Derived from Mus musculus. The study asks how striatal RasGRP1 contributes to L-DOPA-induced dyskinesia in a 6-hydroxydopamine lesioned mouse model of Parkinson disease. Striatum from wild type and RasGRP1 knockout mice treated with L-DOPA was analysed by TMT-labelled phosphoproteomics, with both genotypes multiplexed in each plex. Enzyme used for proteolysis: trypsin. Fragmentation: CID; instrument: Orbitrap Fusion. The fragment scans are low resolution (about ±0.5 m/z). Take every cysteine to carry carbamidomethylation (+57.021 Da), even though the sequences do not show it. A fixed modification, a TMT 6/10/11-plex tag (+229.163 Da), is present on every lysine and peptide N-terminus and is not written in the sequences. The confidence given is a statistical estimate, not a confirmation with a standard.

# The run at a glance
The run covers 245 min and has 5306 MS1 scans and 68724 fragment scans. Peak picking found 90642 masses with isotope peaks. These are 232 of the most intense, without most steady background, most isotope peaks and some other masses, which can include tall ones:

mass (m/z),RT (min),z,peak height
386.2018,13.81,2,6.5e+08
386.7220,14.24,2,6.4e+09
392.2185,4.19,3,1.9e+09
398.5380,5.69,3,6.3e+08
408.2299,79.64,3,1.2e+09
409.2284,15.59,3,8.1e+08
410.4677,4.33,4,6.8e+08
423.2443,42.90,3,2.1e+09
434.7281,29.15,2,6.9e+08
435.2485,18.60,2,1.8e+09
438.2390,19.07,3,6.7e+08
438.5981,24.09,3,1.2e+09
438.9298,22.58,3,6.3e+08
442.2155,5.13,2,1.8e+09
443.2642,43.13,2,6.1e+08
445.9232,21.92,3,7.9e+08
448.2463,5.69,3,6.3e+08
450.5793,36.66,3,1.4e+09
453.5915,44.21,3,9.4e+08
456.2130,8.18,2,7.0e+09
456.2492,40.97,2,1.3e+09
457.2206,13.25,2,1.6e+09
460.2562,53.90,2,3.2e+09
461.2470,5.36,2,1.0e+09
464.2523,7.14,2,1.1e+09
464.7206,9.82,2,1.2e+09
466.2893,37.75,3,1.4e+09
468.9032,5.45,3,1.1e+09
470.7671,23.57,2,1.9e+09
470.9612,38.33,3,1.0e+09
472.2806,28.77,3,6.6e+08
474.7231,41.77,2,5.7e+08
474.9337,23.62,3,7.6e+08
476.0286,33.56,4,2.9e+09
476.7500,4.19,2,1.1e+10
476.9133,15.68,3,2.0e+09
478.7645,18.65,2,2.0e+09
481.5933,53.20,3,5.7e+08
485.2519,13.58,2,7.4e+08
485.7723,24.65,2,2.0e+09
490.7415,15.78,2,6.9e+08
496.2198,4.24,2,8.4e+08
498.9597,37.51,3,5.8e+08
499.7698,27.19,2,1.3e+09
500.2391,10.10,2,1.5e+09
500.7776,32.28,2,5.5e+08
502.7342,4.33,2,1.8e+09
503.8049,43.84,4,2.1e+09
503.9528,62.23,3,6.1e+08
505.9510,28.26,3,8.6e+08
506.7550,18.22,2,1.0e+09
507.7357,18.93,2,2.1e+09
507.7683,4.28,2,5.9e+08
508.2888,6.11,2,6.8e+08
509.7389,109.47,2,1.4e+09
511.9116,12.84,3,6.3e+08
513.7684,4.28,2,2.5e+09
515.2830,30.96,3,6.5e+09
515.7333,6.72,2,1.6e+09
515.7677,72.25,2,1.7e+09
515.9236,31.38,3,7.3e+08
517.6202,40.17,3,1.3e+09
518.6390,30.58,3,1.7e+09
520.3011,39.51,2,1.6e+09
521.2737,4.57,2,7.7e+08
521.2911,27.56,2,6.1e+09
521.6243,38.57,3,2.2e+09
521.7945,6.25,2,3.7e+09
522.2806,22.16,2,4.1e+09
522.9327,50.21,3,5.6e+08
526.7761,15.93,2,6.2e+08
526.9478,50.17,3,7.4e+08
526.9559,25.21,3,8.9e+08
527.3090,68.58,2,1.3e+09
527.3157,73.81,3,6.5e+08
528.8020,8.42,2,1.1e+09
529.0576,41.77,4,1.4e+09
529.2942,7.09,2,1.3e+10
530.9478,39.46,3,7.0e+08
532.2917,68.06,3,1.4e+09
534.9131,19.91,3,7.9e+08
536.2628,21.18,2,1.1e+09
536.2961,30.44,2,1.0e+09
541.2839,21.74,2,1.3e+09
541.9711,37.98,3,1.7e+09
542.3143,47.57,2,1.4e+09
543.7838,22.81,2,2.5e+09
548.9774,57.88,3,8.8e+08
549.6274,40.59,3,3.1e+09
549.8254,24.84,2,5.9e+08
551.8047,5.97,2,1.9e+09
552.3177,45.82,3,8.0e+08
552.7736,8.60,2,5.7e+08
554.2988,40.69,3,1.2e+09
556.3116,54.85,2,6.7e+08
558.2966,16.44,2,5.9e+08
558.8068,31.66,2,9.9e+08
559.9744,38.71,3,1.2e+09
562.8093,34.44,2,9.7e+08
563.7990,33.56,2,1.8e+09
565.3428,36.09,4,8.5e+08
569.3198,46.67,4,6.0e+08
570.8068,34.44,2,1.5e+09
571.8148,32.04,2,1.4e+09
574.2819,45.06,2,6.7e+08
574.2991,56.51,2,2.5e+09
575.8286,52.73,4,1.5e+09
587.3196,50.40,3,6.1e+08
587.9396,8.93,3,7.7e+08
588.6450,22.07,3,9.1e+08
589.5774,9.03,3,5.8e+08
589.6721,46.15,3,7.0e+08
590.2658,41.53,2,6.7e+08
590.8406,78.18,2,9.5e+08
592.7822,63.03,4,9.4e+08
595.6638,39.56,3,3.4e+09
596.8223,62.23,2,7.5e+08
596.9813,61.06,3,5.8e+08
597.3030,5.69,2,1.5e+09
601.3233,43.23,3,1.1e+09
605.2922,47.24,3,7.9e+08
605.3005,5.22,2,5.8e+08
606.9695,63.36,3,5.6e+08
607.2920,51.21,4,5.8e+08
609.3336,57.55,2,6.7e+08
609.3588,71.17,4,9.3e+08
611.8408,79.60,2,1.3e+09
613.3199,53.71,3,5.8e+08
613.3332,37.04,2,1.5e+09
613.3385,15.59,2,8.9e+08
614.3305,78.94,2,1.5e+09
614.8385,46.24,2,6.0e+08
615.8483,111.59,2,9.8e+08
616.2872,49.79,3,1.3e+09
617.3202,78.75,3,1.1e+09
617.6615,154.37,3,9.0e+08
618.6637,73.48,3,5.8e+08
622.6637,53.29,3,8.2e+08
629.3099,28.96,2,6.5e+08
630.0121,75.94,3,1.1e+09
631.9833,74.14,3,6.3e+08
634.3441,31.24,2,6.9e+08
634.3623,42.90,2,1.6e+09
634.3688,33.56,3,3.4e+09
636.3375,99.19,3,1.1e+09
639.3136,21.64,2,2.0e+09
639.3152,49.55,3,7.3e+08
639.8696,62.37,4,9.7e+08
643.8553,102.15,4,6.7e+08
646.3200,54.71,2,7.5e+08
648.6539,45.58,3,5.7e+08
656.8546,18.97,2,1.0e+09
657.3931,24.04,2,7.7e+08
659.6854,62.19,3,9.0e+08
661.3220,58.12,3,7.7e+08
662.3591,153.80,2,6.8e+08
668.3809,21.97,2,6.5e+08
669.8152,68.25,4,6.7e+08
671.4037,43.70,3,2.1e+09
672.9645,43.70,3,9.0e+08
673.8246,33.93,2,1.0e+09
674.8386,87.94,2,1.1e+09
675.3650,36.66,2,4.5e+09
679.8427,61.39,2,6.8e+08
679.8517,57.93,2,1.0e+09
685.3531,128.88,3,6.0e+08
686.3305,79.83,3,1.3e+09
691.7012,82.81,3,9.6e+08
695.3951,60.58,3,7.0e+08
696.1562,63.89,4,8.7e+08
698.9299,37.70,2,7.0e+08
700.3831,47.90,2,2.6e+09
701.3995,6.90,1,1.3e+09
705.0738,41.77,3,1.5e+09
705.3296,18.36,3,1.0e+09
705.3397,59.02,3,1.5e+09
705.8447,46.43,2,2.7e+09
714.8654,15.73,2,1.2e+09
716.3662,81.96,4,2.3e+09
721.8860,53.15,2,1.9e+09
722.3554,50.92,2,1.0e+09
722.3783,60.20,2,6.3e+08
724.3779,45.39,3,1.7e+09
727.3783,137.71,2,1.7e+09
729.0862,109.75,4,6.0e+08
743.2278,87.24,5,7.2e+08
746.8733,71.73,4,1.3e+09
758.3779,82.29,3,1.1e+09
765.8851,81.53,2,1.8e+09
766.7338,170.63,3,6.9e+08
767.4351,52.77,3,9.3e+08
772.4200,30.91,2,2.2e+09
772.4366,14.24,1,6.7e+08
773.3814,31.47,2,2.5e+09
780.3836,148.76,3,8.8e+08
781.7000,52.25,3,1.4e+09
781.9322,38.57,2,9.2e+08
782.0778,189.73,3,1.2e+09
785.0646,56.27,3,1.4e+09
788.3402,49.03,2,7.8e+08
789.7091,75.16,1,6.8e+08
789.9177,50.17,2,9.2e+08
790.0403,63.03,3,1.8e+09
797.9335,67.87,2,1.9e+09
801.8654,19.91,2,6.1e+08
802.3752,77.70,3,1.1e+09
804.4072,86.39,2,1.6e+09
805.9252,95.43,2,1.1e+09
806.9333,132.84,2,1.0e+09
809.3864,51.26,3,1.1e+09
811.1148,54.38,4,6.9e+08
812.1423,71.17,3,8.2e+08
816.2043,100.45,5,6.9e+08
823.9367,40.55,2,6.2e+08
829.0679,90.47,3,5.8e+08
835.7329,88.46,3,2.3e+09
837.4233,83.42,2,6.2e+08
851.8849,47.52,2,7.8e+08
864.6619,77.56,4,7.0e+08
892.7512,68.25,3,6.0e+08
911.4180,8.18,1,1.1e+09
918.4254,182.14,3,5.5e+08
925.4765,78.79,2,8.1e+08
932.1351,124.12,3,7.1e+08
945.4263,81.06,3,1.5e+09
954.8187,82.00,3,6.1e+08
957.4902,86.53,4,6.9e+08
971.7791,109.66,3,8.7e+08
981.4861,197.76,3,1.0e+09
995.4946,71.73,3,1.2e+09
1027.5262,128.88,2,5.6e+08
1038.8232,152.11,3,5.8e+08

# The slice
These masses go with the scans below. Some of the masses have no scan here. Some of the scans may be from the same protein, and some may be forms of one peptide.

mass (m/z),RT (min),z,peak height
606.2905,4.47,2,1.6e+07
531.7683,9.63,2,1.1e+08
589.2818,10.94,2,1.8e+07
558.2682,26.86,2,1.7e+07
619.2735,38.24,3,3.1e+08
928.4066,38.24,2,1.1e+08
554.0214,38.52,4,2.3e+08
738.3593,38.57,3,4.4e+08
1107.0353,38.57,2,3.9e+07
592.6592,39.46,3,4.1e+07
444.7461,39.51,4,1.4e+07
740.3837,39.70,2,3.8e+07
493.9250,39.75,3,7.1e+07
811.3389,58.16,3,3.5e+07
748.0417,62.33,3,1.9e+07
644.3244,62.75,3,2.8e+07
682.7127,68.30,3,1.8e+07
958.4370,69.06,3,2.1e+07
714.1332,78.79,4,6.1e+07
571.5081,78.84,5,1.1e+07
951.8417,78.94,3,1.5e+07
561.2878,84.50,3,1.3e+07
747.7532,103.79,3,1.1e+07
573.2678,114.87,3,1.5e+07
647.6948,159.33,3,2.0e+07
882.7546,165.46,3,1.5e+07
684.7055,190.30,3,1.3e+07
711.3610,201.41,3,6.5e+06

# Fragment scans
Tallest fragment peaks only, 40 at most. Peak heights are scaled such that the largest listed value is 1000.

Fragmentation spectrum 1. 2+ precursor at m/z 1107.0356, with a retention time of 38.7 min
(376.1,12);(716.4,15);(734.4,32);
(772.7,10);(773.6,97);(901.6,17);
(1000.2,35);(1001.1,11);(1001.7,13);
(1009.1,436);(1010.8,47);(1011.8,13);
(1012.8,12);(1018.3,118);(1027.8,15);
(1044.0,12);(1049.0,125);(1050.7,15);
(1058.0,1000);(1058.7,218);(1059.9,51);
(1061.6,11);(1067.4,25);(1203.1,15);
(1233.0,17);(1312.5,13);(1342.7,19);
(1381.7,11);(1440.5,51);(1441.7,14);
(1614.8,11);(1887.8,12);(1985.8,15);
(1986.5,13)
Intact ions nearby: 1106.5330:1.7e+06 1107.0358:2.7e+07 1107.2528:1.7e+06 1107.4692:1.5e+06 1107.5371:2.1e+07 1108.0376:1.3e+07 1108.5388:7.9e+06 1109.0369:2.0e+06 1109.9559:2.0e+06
Peaks accounted for:
734.4: y4
773.6: b3
1058.0: precursor-H3PO4++
1342.7: y9-H3PO4
1381.7: b8-H3PO4
1440.5: y9
1441.7: y9 isotope
Candidates, best first: {"KADS[+79.9663]RSES[+79.9663]PTCK": "weak, 45%", "KADSRS[+79.9663]ES[+79.9663]PTCK": "weak, 40%"}
Protein: FXYD domain-containing ion transport regulator 7 (Fxyd7, P59648)

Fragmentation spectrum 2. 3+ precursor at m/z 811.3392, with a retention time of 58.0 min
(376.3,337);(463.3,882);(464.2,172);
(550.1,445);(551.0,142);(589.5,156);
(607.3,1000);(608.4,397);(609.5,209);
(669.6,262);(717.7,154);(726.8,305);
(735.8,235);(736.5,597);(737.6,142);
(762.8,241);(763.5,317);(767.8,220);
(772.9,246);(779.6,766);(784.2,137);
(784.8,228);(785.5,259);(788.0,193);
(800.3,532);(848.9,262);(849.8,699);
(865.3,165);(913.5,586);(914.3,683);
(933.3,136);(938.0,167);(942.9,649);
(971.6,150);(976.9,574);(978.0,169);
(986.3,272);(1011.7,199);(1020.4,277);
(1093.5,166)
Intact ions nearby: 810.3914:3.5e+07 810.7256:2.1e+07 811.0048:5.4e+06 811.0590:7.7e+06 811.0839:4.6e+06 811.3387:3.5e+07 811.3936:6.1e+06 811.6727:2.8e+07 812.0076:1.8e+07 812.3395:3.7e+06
Peaks accounted for:
376.3: y1
463.3: y2
464.2: y2 isotope
550.1: y3
551.0: y3 isotope
607.3: y4
608.4: y4 isotope
669.6: b9++
717.7: b10-H2O++
726.8: b10++
735.8: b11-H3PO4++
736.5: y5
737.6: y5 isotope
784.2: b11++
848.9: b12++
865.3: y6
913.5: b13++
1093.5: b7
Candidates, best first: {"HSLDS[+79.9663]DEEDDDEEGSSK": "weak, 50%", "HS[+79.9663]LDSDEEDDDEEGSSK": "weak, 45%"}
Protein: CD2 antigen cytoplasmic tail-binding protein 2 (Cd2bp2, Q9CWK3)

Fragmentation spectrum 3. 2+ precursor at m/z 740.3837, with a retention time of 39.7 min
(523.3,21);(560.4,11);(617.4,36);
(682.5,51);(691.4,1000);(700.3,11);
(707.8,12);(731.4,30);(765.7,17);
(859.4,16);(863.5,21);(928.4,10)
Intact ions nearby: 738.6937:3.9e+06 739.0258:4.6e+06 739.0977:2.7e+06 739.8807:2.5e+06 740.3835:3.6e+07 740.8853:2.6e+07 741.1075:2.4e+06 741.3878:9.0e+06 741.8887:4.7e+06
Peaks accounted for:
523.3: b3-H3PO4
560.4: y3
617.4: y4
691.4: precursor-H3PO4++
731.4: precursor-H2O++
863.5: b5
928.4: y7-H3PO4
Candidates, best first: {"SHS[+79.9663]LEGPSK": "moderate, 65%", "S[+79.9663]HSLEGPSK": "very weak, 30%"}
Protein: Disks large-associated protein 1 (Dlgap1, Q9D415)

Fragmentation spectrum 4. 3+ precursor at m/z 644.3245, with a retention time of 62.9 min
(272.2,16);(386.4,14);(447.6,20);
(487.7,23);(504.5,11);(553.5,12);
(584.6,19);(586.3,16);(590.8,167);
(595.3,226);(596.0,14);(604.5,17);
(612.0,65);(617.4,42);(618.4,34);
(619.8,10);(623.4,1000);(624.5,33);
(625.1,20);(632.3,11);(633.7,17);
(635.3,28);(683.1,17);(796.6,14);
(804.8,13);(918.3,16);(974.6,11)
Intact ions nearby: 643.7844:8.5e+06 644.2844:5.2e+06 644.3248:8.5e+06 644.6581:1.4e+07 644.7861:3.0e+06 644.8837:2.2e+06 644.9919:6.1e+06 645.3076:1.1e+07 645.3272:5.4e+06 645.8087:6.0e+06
Peaks accounted for: nothing assigned
Candidates, best first: unknown

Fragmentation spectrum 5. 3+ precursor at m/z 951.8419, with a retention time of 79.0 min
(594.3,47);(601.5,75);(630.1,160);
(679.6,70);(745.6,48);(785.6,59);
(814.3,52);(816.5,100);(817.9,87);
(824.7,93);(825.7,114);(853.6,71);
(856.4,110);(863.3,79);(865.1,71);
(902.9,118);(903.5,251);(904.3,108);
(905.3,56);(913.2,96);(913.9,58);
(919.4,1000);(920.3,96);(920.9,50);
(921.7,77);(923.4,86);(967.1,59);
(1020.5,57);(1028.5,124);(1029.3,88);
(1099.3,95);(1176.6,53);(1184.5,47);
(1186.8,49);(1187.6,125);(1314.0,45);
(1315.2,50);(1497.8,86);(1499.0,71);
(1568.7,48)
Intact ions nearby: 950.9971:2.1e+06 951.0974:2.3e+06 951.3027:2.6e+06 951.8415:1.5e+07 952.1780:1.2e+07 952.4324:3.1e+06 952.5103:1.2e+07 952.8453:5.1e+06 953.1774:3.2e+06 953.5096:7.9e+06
Peaks accounted for:
601.5: y3
630.1: b8-H3PO4++
745.6: y5
785.6: b11-H3PO4++
816.5: y6
824.7: b4-H3PO4
825.7: b11-H2O++
853.6: y15++
913.2: b14-H3PO4++
919.4: precursor-H3PO4+++
921.7: b5-H3PO4
1028.5: y8
1029.3: y8 isotope
1186.8: y10
1187.6: b7-H3PO4
1497.8: y13
1499.0: y13 isotope
1568.7: y14
Candidates, best first: {"AKPS[+79.9663]PEHAPTISAPDASGPQK": "very strong, 99%"}
Protein: Peroxisomal biogenesis factor 19 (Pex19, Q8VCI5)

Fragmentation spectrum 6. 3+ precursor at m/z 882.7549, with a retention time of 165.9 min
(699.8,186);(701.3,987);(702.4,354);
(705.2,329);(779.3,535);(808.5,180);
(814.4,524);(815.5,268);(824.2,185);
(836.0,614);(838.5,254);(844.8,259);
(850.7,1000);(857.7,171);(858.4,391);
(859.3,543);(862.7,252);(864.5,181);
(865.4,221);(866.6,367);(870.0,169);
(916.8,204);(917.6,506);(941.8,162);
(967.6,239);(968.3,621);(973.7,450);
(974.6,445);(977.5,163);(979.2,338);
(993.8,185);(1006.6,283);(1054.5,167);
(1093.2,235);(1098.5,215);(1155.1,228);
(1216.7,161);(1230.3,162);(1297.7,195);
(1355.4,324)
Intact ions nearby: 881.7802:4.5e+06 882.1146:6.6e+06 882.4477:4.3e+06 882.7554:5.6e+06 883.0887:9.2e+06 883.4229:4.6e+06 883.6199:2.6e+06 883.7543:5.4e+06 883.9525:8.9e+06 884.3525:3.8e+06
Peaks accounted for:
701.3: y6
702.4: y6 isotope
779.3: b12++
814.4: y7
815.5: y7 isotope
916.8: b14++
973.7: b15++
977.5: y8
1098.5: b8
Candidates, best first: {"QNS[+79.9663]ATESAESIEIYIPEAQTR": "very weak, 35%", "QNSAT[+79.9663]ESAESIEIYIPEAQTR": "very weak, 25%", "QNSATES[+79.9663]AESIEIYIPEAQTR": "very weak, 20%", "QNSATESAES[+79.9663]IEIYIPEAQTR": "very weak, 10%"}
Protein: Disks large-associated protein 1 (Dlgap1, Q9D415)

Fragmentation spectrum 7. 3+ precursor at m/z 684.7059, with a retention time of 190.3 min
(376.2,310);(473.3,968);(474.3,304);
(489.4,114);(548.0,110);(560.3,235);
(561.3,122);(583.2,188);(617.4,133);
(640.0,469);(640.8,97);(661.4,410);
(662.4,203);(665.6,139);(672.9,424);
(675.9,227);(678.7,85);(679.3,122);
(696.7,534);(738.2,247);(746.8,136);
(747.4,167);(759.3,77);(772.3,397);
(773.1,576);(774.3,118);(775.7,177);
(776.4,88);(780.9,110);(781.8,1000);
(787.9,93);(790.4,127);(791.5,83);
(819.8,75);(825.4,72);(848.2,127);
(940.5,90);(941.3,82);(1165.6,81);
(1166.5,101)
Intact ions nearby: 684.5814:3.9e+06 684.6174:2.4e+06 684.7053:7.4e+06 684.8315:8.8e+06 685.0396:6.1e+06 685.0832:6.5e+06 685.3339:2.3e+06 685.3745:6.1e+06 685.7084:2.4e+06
Peaks accounted for:
376.2: y1
473.3: y2
474.3: y2 isotope
548.0: y9-H2O++
560.3: y3
583.2: b9++
640.0: b10++
661.4: y4
662.4: y4 isotope
678.7: precursor-H2O+++
696.7: b11++
746.8: b12++
774.3: y5
819.8: y14-H3PO4++
825.4: b5
940.5: b6
1165.6: b9
Candidates, best first: {"SLDS[+79.9663]LDPAGLLTSPK": "moderate, 70%", "S[+79.9663]LDSLDPAGLLTSPK": "very weak, 30%"}
Protein: Disks large-associated protein 1 (Dlgap1, Q9D415)

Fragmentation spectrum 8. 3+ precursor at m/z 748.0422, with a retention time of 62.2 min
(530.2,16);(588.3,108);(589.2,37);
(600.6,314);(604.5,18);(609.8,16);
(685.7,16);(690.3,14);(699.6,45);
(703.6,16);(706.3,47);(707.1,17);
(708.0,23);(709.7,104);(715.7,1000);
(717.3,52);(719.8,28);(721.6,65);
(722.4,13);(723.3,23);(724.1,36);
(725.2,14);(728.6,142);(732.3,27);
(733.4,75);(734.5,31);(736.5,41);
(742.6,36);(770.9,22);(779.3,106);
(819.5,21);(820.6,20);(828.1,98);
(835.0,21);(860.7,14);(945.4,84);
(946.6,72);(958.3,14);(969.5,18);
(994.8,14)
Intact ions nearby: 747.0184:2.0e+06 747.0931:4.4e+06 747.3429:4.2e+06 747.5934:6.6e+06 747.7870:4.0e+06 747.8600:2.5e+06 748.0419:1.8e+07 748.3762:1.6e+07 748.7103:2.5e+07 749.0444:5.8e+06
Peaks accounted for: nothing assigned
Candidates, best first: unidentified

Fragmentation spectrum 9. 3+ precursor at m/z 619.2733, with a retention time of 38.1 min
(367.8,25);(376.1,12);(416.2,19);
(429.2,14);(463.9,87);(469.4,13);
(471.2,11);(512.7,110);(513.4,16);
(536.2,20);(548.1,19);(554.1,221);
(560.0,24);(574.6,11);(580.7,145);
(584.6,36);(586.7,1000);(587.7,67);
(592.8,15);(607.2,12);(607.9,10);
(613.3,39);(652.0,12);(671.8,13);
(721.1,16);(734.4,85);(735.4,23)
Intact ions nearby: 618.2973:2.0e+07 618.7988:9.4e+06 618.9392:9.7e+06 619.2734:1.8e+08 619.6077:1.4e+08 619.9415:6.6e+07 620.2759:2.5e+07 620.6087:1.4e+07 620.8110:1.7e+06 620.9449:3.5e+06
Peaks accounted for:
367.8: y4++
512.7: b7-H3PO4++
536.2: y2
586.7: precursor-H3PO4+++
613.3: precursor-H2O+++
734.4: y4
735.4: y4 isotope
Candidates, best first: {"ADSRS[+79.9663]ES[+79.9663]PTCK": "weak, 50%", "ADS[+79.9663]RSES[+79.9663]PTCK": "weak, 45%"}
Protein: FXYD domain-containing ion transport regulator 7 (Fxyd7, P59648)

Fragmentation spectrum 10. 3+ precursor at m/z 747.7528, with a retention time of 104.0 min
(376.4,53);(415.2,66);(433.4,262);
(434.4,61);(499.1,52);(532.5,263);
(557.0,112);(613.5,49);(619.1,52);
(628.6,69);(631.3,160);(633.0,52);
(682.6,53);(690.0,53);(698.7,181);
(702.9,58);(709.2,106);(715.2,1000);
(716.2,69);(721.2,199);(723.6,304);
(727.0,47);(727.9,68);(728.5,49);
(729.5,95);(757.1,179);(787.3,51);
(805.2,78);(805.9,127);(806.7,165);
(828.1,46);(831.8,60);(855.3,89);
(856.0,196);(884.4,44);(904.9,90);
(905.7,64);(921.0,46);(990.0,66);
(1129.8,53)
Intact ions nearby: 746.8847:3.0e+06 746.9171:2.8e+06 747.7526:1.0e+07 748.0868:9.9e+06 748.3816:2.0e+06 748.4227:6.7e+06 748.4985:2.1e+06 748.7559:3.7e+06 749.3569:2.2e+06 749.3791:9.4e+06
Peaks accounted for:
376.4: y1
433.4: y2
434.4: y2 isotope
532.5: y3
557.0: b6++ or y10-NH3++
628.6: b9-H3PO4++
631.3: y4
633.0: b8-H2O++
715.2: precursor-H3PO4+++
729.5: b3
757.1: y13++ or b12-H3PO4++
805.9: b12++
828.1: y15++
904.9: b14++
1129.8: y10
Candidates, best first: {"KAAS[+79.9663]TDLGAGEAVVGK": "weak, 60%", "KAAST[+79.9663]DLGAGEAVVGK": "very weak, 35%"}
Protein: R3H domain containing 1 (R3hdm1, E9Q9Q2)

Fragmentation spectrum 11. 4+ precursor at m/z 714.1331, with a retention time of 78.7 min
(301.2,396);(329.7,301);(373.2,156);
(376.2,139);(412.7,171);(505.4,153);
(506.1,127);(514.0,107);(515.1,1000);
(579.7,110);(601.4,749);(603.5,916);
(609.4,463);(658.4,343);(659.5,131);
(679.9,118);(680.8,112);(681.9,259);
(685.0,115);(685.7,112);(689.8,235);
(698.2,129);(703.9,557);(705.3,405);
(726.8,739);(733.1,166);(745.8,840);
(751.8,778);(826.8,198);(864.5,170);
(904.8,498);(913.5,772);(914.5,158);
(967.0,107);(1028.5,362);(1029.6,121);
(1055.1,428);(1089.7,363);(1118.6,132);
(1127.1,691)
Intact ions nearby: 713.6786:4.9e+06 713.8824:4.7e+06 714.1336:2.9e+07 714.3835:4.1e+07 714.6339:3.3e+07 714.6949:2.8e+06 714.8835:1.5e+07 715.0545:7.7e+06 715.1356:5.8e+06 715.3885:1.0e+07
Peaks accounted for:
301.2: b1
329.7: b2++ or y4++
373.2: y5++
376.2: y1
412.7: b4-H3PO4++
601.4: y3
609.4: b13+++ or b14-H3PO4+++
658.4: y4 or b2
689.8: precursor-H3PO4++++
703.9: b16+++
751.8: b18+++ or b19-H3PO4+++
826.8: b20+++
864.5: b13-H3PO4++
967.0: y17++
1028.5: y8
1029.6: y8 isotope
1055.1: b16++
1089.7: b17-H2O++ or y19-H2O++
1127.1: b18++
Candidates, best first: {"AKPS[+79.9663]PEHAPTISAPDASGPQK": "weak, 50%", "AKPSPEHAPT[+79.9663]ISAPDASGPQK": "very weak, 20%", "AKPSPEHAPTIS[+79.9663]APDASGPQK": "very weak, 20%"}
Protein: Peroxisomal biogenesis factor 19 (Pex19, Q8VCI5)

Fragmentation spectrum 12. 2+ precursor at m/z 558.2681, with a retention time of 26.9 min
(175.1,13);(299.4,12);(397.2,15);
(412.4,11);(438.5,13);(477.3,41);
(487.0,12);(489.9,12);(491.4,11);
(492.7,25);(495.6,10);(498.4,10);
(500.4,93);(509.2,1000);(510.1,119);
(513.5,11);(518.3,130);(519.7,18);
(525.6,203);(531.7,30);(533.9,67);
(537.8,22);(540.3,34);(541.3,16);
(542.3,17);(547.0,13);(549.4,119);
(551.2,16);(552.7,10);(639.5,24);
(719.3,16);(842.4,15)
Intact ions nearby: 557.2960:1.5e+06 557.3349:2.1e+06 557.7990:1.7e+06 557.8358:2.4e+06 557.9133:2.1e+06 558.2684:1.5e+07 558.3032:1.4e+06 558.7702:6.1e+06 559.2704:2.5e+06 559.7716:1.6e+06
Peaks accounted for:
412.4: b2-H3PO4
477.3: y4
509.2: precursor-H3PO4++
541.3: b3-H3PO4
549.4: precursor-H2O++
639.5: b3
Candidates, best first: {"S[+79.9663]LESSQR": "strong, 95%"}
Protein: Disks large-associated protein 1 (Dlgap1, Q9D415)

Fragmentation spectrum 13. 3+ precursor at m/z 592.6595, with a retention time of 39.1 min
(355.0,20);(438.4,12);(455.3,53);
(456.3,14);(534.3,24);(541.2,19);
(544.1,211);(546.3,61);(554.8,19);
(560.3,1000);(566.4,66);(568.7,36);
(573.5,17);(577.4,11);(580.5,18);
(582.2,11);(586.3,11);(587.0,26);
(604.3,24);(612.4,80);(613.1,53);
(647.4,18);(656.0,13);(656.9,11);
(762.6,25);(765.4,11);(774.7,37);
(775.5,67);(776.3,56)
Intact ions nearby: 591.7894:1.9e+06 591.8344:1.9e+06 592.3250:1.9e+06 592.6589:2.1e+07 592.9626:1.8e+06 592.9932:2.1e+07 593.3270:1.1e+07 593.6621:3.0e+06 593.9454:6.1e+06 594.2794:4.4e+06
Peaks accounted for:
455.3: b2-H3PO4
456.3: b2-H3PO4 isotope
560.3: precursor-H3PO4+++
604.3: y5-H2O
612.4: y12++
Candidates, best first: {"RS[+79.9663]PPGPGVPRPPPR": "strong, 90%"}
Protein: Transmembrane protein 163 (Tmem163, Q8C996)

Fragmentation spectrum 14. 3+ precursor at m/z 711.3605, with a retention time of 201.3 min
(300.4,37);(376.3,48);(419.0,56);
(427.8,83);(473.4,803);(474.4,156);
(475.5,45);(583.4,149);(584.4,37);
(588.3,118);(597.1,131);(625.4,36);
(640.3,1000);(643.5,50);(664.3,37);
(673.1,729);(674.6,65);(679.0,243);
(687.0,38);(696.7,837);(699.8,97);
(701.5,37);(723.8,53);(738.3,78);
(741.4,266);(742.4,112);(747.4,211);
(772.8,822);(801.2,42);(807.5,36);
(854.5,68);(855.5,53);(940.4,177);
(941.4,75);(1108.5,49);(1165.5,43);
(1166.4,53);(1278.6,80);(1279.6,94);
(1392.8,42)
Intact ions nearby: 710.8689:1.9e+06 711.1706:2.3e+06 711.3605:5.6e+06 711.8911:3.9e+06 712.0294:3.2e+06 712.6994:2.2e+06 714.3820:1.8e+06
Peaks accounted for:
376.3: y1
427.8: y5++
473.4: y2
474.4: y2 isotope
583.4: b9++
588.3: y9-NH3++ or y9-H2O++
597.1: y9++
625.4: b3
640.3: y3
643.5: y4-H3PO4
679.0: precursor-H3PO4+++
696.7: b11++
741.4: y4
742.4: y4 isotope
807.5: b5-H2O
854.5: y5
940.4: b6
941.4: b6 isotope
1108.5: b8
1165.5: b9
1278.6: b10
Candidates, best first: {"S[+79.9663]LDSLDPAGLLTS[+79.9663]PK": "weak, 50%", "SLDS[+79.9663]LDPAGLLTS[+79.9663]PK": "weak, 45%"}
Protein: Disks large-associated protein 1 (Dlgap1, Q9D415)

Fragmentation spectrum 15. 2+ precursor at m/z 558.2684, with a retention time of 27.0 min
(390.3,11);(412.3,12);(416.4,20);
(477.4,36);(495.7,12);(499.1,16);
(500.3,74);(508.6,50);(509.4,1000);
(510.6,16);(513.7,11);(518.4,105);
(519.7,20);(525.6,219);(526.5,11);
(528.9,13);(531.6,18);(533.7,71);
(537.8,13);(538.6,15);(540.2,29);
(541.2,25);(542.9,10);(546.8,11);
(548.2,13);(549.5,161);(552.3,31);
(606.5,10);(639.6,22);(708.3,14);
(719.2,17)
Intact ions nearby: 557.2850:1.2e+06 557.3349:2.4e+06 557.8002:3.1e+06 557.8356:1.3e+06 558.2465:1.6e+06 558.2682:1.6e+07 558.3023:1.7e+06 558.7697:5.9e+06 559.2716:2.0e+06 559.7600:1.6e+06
Peaks accounted for:
477.4: y4
509.4: precursor-H3PO4++
549.5: precursor-H2O++
639.6: b3
Candidates, best first: {"S[+79.9663]LESSQR": "strong, 95%"}
Protein: Disks large-associated protein 1 (Dlgap1, Q9D415)

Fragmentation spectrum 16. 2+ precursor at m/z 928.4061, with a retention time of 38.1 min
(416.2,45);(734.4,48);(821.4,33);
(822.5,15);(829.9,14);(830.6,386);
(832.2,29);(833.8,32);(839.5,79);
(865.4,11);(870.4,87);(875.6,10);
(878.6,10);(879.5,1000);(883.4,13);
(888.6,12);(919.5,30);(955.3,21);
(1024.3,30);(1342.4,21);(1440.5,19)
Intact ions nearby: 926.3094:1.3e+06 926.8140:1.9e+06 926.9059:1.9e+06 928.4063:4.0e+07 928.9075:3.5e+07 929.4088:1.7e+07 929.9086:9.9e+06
Peaks accounted for:
416.2: b2
734.4: y4
879.5: precursor-H3PO4++
883.4: y5-H2O
919.5: precursor-H2O++
955.3: b6
1024.3: b7-H3PO4
1342.4: y9-H3PO4
Candidates, best first: {"ADS[+79.9663]RSES[+79.9663]PTCK": "weak, 40%", "ADSRS[+79.9663]ES[+79.9663]PTCK": "weak, 40%", "ADS[+79.9663]RS[+79.9663]ESPTCK": "very weak, 5%"}
Protein: FXYD domain-containing ion transport regulator 7 (Fxyd7, P59648)

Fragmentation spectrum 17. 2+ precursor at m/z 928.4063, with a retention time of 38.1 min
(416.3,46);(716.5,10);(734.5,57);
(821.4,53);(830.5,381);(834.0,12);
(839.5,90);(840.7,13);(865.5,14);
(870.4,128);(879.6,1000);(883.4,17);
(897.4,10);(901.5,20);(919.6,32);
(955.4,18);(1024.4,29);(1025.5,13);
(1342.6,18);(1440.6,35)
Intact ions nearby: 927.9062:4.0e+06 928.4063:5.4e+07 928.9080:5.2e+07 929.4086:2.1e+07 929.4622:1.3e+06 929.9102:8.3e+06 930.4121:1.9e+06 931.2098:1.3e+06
Peaks accounted for:
416.3: b2
734.5: y4
879.6: precursor-H3PO4++
883.4: y5-H2O
919.6: precursor-H2O++
955.4: b6
1024.4: b7-H3PO4
1025.5: b7-H3PO4 isotope
1342.6: y9-H3PO4
1440.6: y9
Candidates, best first: {"ADS[+79.9663]RSES[+79.9663]PTCK": "weak, 50%", "ADSRS[+79.9663]ES[+79.9663]PTCK": "weak, 40%"}
Protein: FXYD domain-containing ion transport regulator 7 (Fxyd7, P59648)

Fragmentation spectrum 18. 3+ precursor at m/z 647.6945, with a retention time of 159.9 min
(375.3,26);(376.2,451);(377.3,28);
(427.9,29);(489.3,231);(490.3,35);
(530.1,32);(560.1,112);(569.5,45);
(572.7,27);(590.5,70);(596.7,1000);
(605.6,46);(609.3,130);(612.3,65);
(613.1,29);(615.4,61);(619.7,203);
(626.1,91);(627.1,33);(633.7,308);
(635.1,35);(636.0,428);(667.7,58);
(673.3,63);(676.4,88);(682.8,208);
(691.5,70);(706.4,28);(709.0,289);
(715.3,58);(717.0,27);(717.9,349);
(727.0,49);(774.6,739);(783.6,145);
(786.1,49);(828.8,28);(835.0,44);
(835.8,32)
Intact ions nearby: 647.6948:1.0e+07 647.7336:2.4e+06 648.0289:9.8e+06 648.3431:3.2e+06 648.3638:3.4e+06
Peaks accounted for:
376.2: y1
377.3: y1 isotope
489.3: y2
490.3: y2 isotope
560.1: b8-H2O++
590.5: y3
609.3: b4-H2O or y9-H3PO4++
626.1: b9++
676.4: b10++
691.5: y4
706.4: y10++
717.9: b11-H2O++
774.6: b12-H2O++
783.6: b12++
Candidates, best first: {"ATQPSLT[+79.9663]ELTTLK": "weak, 45%", "ATQPS[+79.9663]LTELTTLK": "weak, 45%"}
Protein: Disks large-associated protein 1 (Dlgap1, Q9D415)

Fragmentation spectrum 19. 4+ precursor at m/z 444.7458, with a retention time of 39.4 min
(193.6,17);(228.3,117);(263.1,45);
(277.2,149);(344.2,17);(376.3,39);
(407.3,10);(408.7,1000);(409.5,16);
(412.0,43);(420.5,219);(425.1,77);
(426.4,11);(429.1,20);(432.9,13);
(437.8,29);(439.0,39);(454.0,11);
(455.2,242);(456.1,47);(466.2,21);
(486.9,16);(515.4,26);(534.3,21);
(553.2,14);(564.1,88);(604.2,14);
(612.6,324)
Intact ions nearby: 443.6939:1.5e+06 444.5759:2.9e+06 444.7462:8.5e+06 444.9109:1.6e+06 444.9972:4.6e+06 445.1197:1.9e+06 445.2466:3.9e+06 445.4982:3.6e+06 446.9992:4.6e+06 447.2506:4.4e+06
Peaks accounted for:
228.3: b2-H3PO4++
376.3: y11+++
408.7: y12+++
420.5: precursor-H3PO4++++
455.2: b2-H3PO4
456.1: b2-H3PO4 isotope
466.2: y4
515.4: y10++
564.1: y11++
612.6: y12++
Candidates, best first: {"RS[+79.9663]PPGPGVPRPPPR": "very strong, 99%"}
Protein: Transmembrane protein 163 (Tmem163, Q8C996)

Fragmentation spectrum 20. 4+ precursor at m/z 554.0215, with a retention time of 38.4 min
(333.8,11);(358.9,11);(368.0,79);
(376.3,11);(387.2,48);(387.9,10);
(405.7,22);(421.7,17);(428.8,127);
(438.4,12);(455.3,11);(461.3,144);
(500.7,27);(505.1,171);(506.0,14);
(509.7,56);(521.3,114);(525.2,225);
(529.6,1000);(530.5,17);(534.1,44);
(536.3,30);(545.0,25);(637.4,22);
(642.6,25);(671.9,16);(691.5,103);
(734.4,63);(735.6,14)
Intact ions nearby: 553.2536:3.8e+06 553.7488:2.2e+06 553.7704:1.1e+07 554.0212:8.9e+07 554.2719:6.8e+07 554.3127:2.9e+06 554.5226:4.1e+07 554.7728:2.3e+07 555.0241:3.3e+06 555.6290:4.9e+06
Peaks accounted for:
368.0: y4++
387.2: b3++
405.7: b7-H3PO4+++
461.3: b8-H3PO4+++
529.6: precursor-H3PO4++++
536.3: y2
691.5: b8-H3PO4++
734.4: y4
735.6: y4 isotope
Candidates, best first: {"KADS[+79.9663]RSES[+79.9663]PTCK": "weak, 55%", "KADSRS[+79.9663]ES[+79.9663]PTCK": "very weak, 30%", "KADS[+79.9663]RS[+79.9663]ESPTCK": "very weak, 10%"}
Protein: FXYD domain-containing ion transport regulator 7 (Fxyd7, P59648)

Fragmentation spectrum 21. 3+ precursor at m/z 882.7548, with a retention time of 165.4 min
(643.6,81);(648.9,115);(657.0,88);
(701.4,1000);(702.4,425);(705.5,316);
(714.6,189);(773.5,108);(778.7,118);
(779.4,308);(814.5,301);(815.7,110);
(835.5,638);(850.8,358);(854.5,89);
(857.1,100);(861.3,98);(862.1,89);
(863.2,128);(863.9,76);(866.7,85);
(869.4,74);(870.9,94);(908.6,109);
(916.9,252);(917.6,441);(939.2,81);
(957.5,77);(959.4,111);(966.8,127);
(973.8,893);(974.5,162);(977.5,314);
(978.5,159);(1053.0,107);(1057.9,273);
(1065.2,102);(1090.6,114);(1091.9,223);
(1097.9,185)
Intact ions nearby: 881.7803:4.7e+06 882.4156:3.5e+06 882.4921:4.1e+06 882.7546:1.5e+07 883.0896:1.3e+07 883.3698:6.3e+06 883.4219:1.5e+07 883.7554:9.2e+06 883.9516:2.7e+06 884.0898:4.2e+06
Peaks accounted for:
701.4: y6
702.4: y6 isotope
705.5: b11-H2O++
714.6: b11++
814.5: y7
835.5: b13++
916.9: b14++
973.8: b15++
977.5: y8
978.5: y8 isotope
1090.6: y9
Candidates, best first: {"QNSATESAES[+79.9663]IEIYIPEAQTR": "very weak, 25%", "QNSATES[+79.9663]AESIEIYIPEAQTR": "very weak, 25%", "QNS[+79.9663]ATESAESIEIYIPEAQTR": "very weak, 25%", "QNSAT[+79.9663]ESAESIEIYIPEAQTR": "very weak, 20%"}
Protein: Disks large-associated protein 1 (Dlgap1, Q9D415)

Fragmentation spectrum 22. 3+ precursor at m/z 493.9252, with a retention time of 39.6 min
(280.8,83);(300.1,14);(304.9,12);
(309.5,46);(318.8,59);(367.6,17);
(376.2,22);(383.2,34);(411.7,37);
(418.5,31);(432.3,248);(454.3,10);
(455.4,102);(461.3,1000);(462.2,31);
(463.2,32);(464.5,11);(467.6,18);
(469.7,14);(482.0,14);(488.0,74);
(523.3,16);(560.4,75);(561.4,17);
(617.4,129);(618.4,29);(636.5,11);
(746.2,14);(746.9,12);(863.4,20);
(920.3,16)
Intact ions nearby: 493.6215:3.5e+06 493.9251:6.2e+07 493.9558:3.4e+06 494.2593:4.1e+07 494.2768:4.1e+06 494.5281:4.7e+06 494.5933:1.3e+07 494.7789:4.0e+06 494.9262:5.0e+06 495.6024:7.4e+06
Peaks accounted for:
280.8: y3++
309.5: y4++
318.8: b4-H3PO4++
376.2: y1
383.2: b5-H3PO4++
411.7: b6-H3PO4++
432.3: b5++
461.3: precursor-H3PO4+++
463.2: y2
488.0: precursor-H2O+++
523.3: b3-H3PO4
560.4: y3
561.4: y3 isotope
617.4: y4
618.4: y4 isotope
863.4: b5
Candidates, best first: {"SHS[+79.9663]LEGPSK": "strong, 90%", "S[+79.9663]HSLEGPSK": "very weak, 10%"}
Protein: Disks large-associated protein 1 (Dlgap1, Q9D415)

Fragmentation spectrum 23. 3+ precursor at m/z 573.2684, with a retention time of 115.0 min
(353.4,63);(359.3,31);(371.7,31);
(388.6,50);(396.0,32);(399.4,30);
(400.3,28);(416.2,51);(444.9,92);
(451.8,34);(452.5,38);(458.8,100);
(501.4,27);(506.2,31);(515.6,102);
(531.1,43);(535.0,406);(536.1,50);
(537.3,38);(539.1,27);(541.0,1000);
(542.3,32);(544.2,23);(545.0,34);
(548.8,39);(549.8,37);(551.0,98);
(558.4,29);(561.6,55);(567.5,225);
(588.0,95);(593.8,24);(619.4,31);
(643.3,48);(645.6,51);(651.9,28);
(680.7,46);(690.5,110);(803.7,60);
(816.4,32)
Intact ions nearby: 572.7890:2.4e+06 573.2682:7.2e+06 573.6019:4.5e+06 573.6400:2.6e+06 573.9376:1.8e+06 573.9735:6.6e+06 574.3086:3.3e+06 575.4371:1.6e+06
Peaks accounted for:
359.3: y3
416.2: y4
541.0: precursor-H3PO4+++
544.2: y5
567.5: precursor-H2O+++
588.0: b9++
816.4: y8
Candidates, best first: {"GGFS[+79.9663]PFGNTQGPSR": "strong, 90%"}
Protein: Rab3 GTPase-activating protein non-catalytic subunit (Rab3gap2, Q8BMG7)

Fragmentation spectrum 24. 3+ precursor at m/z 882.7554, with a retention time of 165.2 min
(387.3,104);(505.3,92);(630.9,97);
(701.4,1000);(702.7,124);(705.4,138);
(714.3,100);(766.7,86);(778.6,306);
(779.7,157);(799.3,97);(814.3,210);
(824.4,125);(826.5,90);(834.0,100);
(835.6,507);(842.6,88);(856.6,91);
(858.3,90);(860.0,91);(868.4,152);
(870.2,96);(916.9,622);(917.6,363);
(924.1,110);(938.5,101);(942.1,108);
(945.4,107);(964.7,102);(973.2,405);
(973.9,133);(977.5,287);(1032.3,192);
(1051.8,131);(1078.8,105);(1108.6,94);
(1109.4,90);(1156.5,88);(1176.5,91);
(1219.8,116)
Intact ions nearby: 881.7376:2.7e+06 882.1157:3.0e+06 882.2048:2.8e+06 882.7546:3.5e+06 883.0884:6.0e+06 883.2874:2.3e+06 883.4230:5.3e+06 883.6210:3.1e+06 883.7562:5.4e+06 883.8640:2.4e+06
Peaks accounted for:
701.4: y6
705.4: b11-H2O++
714.3: b11++ or b5-NH3
778.6: b12++
814.3: y7
826.5: b13-H2O++
835.6: b13++
868.4: b14-H3PO4++
916.9: b14++
964.7: b15-H2O++
973.9: b15++
977.5: y8
1219.8: y10
Candidates, best first: {"QNSATES[+79.9663]AESIEIYIPEAQTR": "very weak, 30%", "QNSATESAES[+79.9663]IEIYIPEAQTR": "very weak, 25%", "QNS[+79.9663]ATESAESIEIYIPEAQTR": "very weak, 20%", "QNSAT[+79.9663]ESAESIEIYIPEAQTR": "very weak, 10%"}
Protein: Disks large-associated protein 1 (Dlgap1, Q9D415)

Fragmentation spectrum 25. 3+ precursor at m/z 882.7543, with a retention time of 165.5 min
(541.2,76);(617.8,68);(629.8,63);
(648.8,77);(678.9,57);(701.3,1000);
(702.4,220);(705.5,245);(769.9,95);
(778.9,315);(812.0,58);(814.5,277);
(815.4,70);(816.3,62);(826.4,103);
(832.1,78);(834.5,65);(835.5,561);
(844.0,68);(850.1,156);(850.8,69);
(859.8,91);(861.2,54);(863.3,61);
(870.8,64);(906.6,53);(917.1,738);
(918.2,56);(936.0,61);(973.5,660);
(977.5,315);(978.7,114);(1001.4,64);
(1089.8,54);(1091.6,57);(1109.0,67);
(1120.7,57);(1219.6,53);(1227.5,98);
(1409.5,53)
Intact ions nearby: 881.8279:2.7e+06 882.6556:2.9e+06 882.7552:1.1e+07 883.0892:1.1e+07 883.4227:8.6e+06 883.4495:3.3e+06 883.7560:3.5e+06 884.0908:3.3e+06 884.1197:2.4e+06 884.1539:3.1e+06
Peaks accounted for:
541.2: b3-H3PO4
648.8: b10-H2O++
701.3: y6
702.4: y6 isotope
705.5: b11-H2O++
769.9: b12-H2O++
778.9: b12++
814.5: y7
815.4: y7 isotope
826.4: b13-H2O++
835.5: b13++
850.1: precursor-H3PO4+++
917.1: b14++
973.5: b15++
977.5: y8
978.7: y8 isotope
1219.6: y10
1227.5: b9
1409.5: b11-H2O
Candidates, best first: {"QNS[+79.9663]ATESAESIEIYIPEAQTR": "very weak, 30%", "QNSATESAES[+79.9663]IEIYIPEAQTR": "very weak, 20%", "QNSATES[+79.9663]AESIEIYIPEAQTR": "very weak, 20%", "QNSAT[+79.9663]ESAESIEIYIPEAQTR": "very weak, 20%"}
Protein: Disks large-associated protein 1 (Dlgap1, Q9D415)

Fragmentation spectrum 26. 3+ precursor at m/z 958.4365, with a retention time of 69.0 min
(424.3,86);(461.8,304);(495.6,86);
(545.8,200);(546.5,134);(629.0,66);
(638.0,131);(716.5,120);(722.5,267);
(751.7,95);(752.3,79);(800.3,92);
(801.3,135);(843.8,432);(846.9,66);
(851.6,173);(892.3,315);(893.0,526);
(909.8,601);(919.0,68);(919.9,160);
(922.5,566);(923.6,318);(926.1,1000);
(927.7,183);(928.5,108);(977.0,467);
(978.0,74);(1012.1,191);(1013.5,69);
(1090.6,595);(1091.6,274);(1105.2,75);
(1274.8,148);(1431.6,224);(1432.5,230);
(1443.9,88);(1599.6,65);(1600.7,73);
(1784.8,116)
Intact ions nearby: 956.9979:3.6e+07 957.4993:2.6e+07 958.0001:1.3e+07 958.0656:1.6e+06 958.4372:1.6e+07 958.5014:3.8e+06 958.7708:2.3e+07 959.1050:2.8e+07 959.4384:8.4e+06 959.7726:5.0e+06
Peaks accounted for:
424.3: b2
461.8: b8++
545.8: b10++
629.0: b12-H2O++
638.0: b12++
716.5: y12++
751.7: y13++ or y14-H3PO4++
800.3: y14++
843.8: y15++
851.6: b7
892.3: y16++
919.0: y17-H2O++
922.5: b8
923.6: b8 isotope
926.1: precursor-H3PO4+++
927.7: y18-H3PO4++ or y17++
1012.1: y19++
1090.6: b10
1091.6: b10 isotope
1274.8: b12
1431.6: y12
1432.5: y12 isotope
1599.6: y14
1600.7: y14 isotope
Candidates, best first: {"GHAPSTAAPAPSPAPMSSSVQS[+79.9663]DEER": "very weak, 30%", "GHAPSTAAPAPSPAPMSSS[+79.9663]VQSDEER": "very weak, 25%", "GHAPSTAAPAPSPAPMSS[+79.9663]SVQSDEER": "very weak, 15%", "GHAPSTAAPAPSPAPMS[+79.9663]SSVQSDEER": "very weak, 15%"}
Protein: Transmembrane protein 163 (Tmem163, Q8C996)

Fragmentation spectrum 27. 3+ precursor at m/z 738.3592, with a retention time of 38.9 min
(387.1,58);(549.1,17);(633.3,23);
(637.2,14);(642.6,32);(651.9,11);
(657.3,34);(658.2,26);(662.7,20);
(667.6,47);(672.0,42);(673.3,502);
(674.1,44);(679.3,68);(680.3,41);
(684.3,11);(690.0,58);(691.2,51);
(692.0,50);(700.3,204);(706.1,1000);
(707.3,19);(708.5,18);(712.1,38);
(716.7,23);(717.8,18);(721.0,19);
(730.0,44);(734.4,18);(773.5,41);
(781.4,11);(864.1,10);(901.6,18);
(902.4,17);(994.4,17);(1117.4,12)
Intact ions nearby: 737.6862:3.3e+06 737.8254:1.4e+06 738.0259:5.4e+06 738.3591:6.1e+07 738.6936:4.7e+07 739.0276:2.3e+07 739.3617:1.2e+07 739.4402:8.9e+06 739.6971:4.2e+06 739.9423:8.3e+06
Peaks accounted for:
672.0: y9-H3PO4++
706.1: precursor-H3PO4+++
773.5: b3
Candidates, best first: {"KADS[+79.9663]RSES[+79.9663]PTCK": "weak, 60%", "KADSRS[+79.9663]ES[+79.9663]PTCK": "very weak, 25%", "KADS[+79.9663]RSESPT[+79.9663]CK": "very weak, 5%"}
Protein: FXYD domain-containing ion transport regulator 7 (Fxyd7, P59648)

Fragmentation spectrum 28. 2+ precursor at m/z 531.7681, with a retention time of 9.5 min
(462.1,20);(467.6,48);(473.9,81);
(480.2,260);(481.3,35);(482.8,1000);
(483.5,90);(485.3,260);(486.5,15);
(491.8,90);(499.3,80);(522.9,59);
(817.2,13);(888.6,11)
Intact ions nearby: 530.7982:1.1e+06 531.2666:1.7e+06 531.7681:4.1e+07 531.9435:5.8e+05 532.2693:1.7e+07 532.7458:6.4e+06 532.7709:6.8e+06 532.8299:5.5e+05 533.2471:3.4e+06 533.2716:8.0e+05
Peaks accounted for:
480.2: y4
481.3: y4 isotope
482.8: precursor-H3PO4++
485.3: b3-H3PO4
486.5: b3-H3PO4 isotope
522.9: precursor-H2O++
Candidates, best first: {"VSS[+79.9663]PHAR": "strong, 90%", "VS[+79.9663]SPHAR": "very weak, 5%"}
Protein: Chondroitin sulfate proteoglycan 5 (Cspg5, Q71M36)

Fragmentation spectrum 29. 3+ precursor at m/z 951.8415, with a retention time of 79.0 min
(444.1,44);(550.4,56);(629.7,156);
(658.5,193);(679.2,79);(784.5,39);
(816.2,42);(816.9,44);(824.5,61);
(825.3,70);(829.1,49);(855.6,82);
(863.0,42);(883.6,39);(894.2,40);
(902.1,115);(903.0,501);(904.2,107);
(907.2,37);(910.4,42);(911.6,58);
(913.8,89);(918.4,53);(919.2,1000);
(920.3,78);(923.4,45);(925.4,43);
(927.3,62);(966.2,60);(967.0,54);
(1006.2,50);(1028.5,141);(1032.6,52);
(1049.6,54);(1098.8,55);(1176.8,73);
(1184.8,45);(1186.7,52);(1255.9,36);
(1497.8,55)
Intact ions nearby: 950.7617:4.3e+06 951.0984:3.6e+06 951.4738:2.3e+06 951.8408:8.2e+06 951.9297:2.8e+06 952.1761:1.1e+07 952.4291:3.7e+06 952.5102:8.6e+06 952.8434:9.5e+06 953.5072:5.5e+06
Same precursor as scan 5 and at about the same time. Recurring here: that scan's y8, y10 and y13.
Peaks accounted for:
550.4: y9++
629.7: b8-H3PO4++
658.5: y4 or b2
829.1: b12-H3PO4++
913.8: b13++
919.2: precursor-H3PO4+++
1006.2: b16-H3PO4++
1028.5: y8
1186.7: y10
1497.8: y13
Candidates, best first: {"AKPS[+79.9663]PEHAPTISAPDASGPQK": "very strong, 99%"}
Protein: Peroxisomal biogenesis factor 19 (Pex19, Q8VCI5)

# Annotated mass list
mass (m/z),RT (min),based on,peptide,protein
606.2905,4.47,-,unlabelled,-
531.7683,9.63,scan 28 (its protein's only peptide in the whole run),VSS[+79.9663]PHAR (site uncertain),Cspg5 (rests on one peptide)
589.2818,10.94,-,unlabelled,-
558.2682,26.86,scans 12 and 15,S[+79.9663]LESSQR,Dlgap1
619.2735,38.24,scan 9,ADSRS[+79.9663]ES[+79.9663]PTCK (site uncertain),Fxyd7
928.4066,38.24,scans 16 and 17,ADS[+79.9663]RSES[+79.9663]PTCK (site uncertain),Fxyd7
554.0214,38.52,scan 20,KADS[+79.9663]RSES[+79.9663]PTCK (site uncertain),Fxyd7
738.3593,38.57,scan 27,KADS[+79.9663]RSES[+79.9663]PTCK (site uncertain),Fxyd7
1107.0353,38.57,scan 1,KADS[+79.9663]RSES[+79.9663]PTCK (site uncertain),Fxyd7
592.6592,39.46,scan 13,RS[+79.9663]PPGPGVPRPPPR,Tmem163
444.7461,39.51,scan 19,RS[+79.9663]PPGPGVPRPPPR,Tmem163
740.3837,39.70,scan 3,SHS[+79.9663]LEGPSK (site uncertain),Dlgap1
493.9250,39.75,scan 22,SHS[+79.9663]LEGPSK (site uncertain),Dlgap1
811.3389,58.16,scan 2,HSLDS[+79.9663]DEEDDDEEGSSK (site uncertain),Cd2bp2
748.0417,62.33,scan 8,unlabelled,-
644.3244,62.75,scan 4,unlabelled,-
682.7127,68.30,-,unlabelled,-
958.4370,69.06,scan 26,GHAPSTAAPAPSPAPMSSSVQS[+79.9663]DEER (site uncertain),Tmem163
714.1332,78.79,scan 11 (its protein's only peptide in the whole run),AKPS[+79.9663]PEHAPTISAPDASGPQK (site uncertain),Pex19 (rests on one peptide)
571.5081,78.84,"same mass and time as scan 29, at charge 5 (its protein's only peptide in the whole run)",AKPS[+79.9663]PEHAPTISAPDASGPQK,Pex19 (rests on one peptide)
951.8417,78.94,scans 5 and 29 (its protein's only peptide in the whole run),AKPS[+79.9663]PEHAPTISAPDASGPQK,Pex19 (rests on one peptide)
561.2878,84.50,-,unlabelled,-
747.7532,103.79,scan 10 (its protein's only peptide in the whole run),KAAS[+79.9663]TDLGAGEAVVGK (site uncertain),R3hdm1 (rests on one peptide)
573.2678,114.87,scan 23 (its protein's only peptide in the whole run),GGFS[+79.9663]PFGNTQGPSR,Rab3gap2 (rests on one peptide)
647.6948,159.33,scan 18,ATQPSLT[+79.9663]ELTTLK (site uncertain),Dlgap1
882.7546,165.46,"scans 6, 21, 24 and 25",QNS[+79.9663]ATESAESIEIYIPEAQTR (site uncertain),Dlgap1
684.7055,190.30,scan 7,SLDS[+79.9663]LDPAGLLTSPK (site uncertain),Dlgap1
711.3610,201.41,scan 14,S[+79.9663]LDSLDPAGLLTS[+79.9663]PK (site uncertain),Dlgap1

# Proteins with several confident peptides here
- Scans 1, 9, 16, 17, 20 and 27: 2 peptides of FXYD domain-containing ion transport regulator 7 (Fxyd7, P59648). These scans cover residues 53-64 of its 80 residues.
- Scans 3, 6, 7, 12, 14, 15, 18, 21, 22, 24 and 25: 5 peptides of Disks large-associated protein 1 (Dlgap1, Q9D415). These scans cover residues 152-160, 385-397, 425-439, 947-953 and 971-991 of its 992 residues.
- Scans 13, 19 and 26: 2 peptides of Transmembrane protein 163 (Tmem163, Q8C996). These scans cover residues 10-49 of its 288 residues.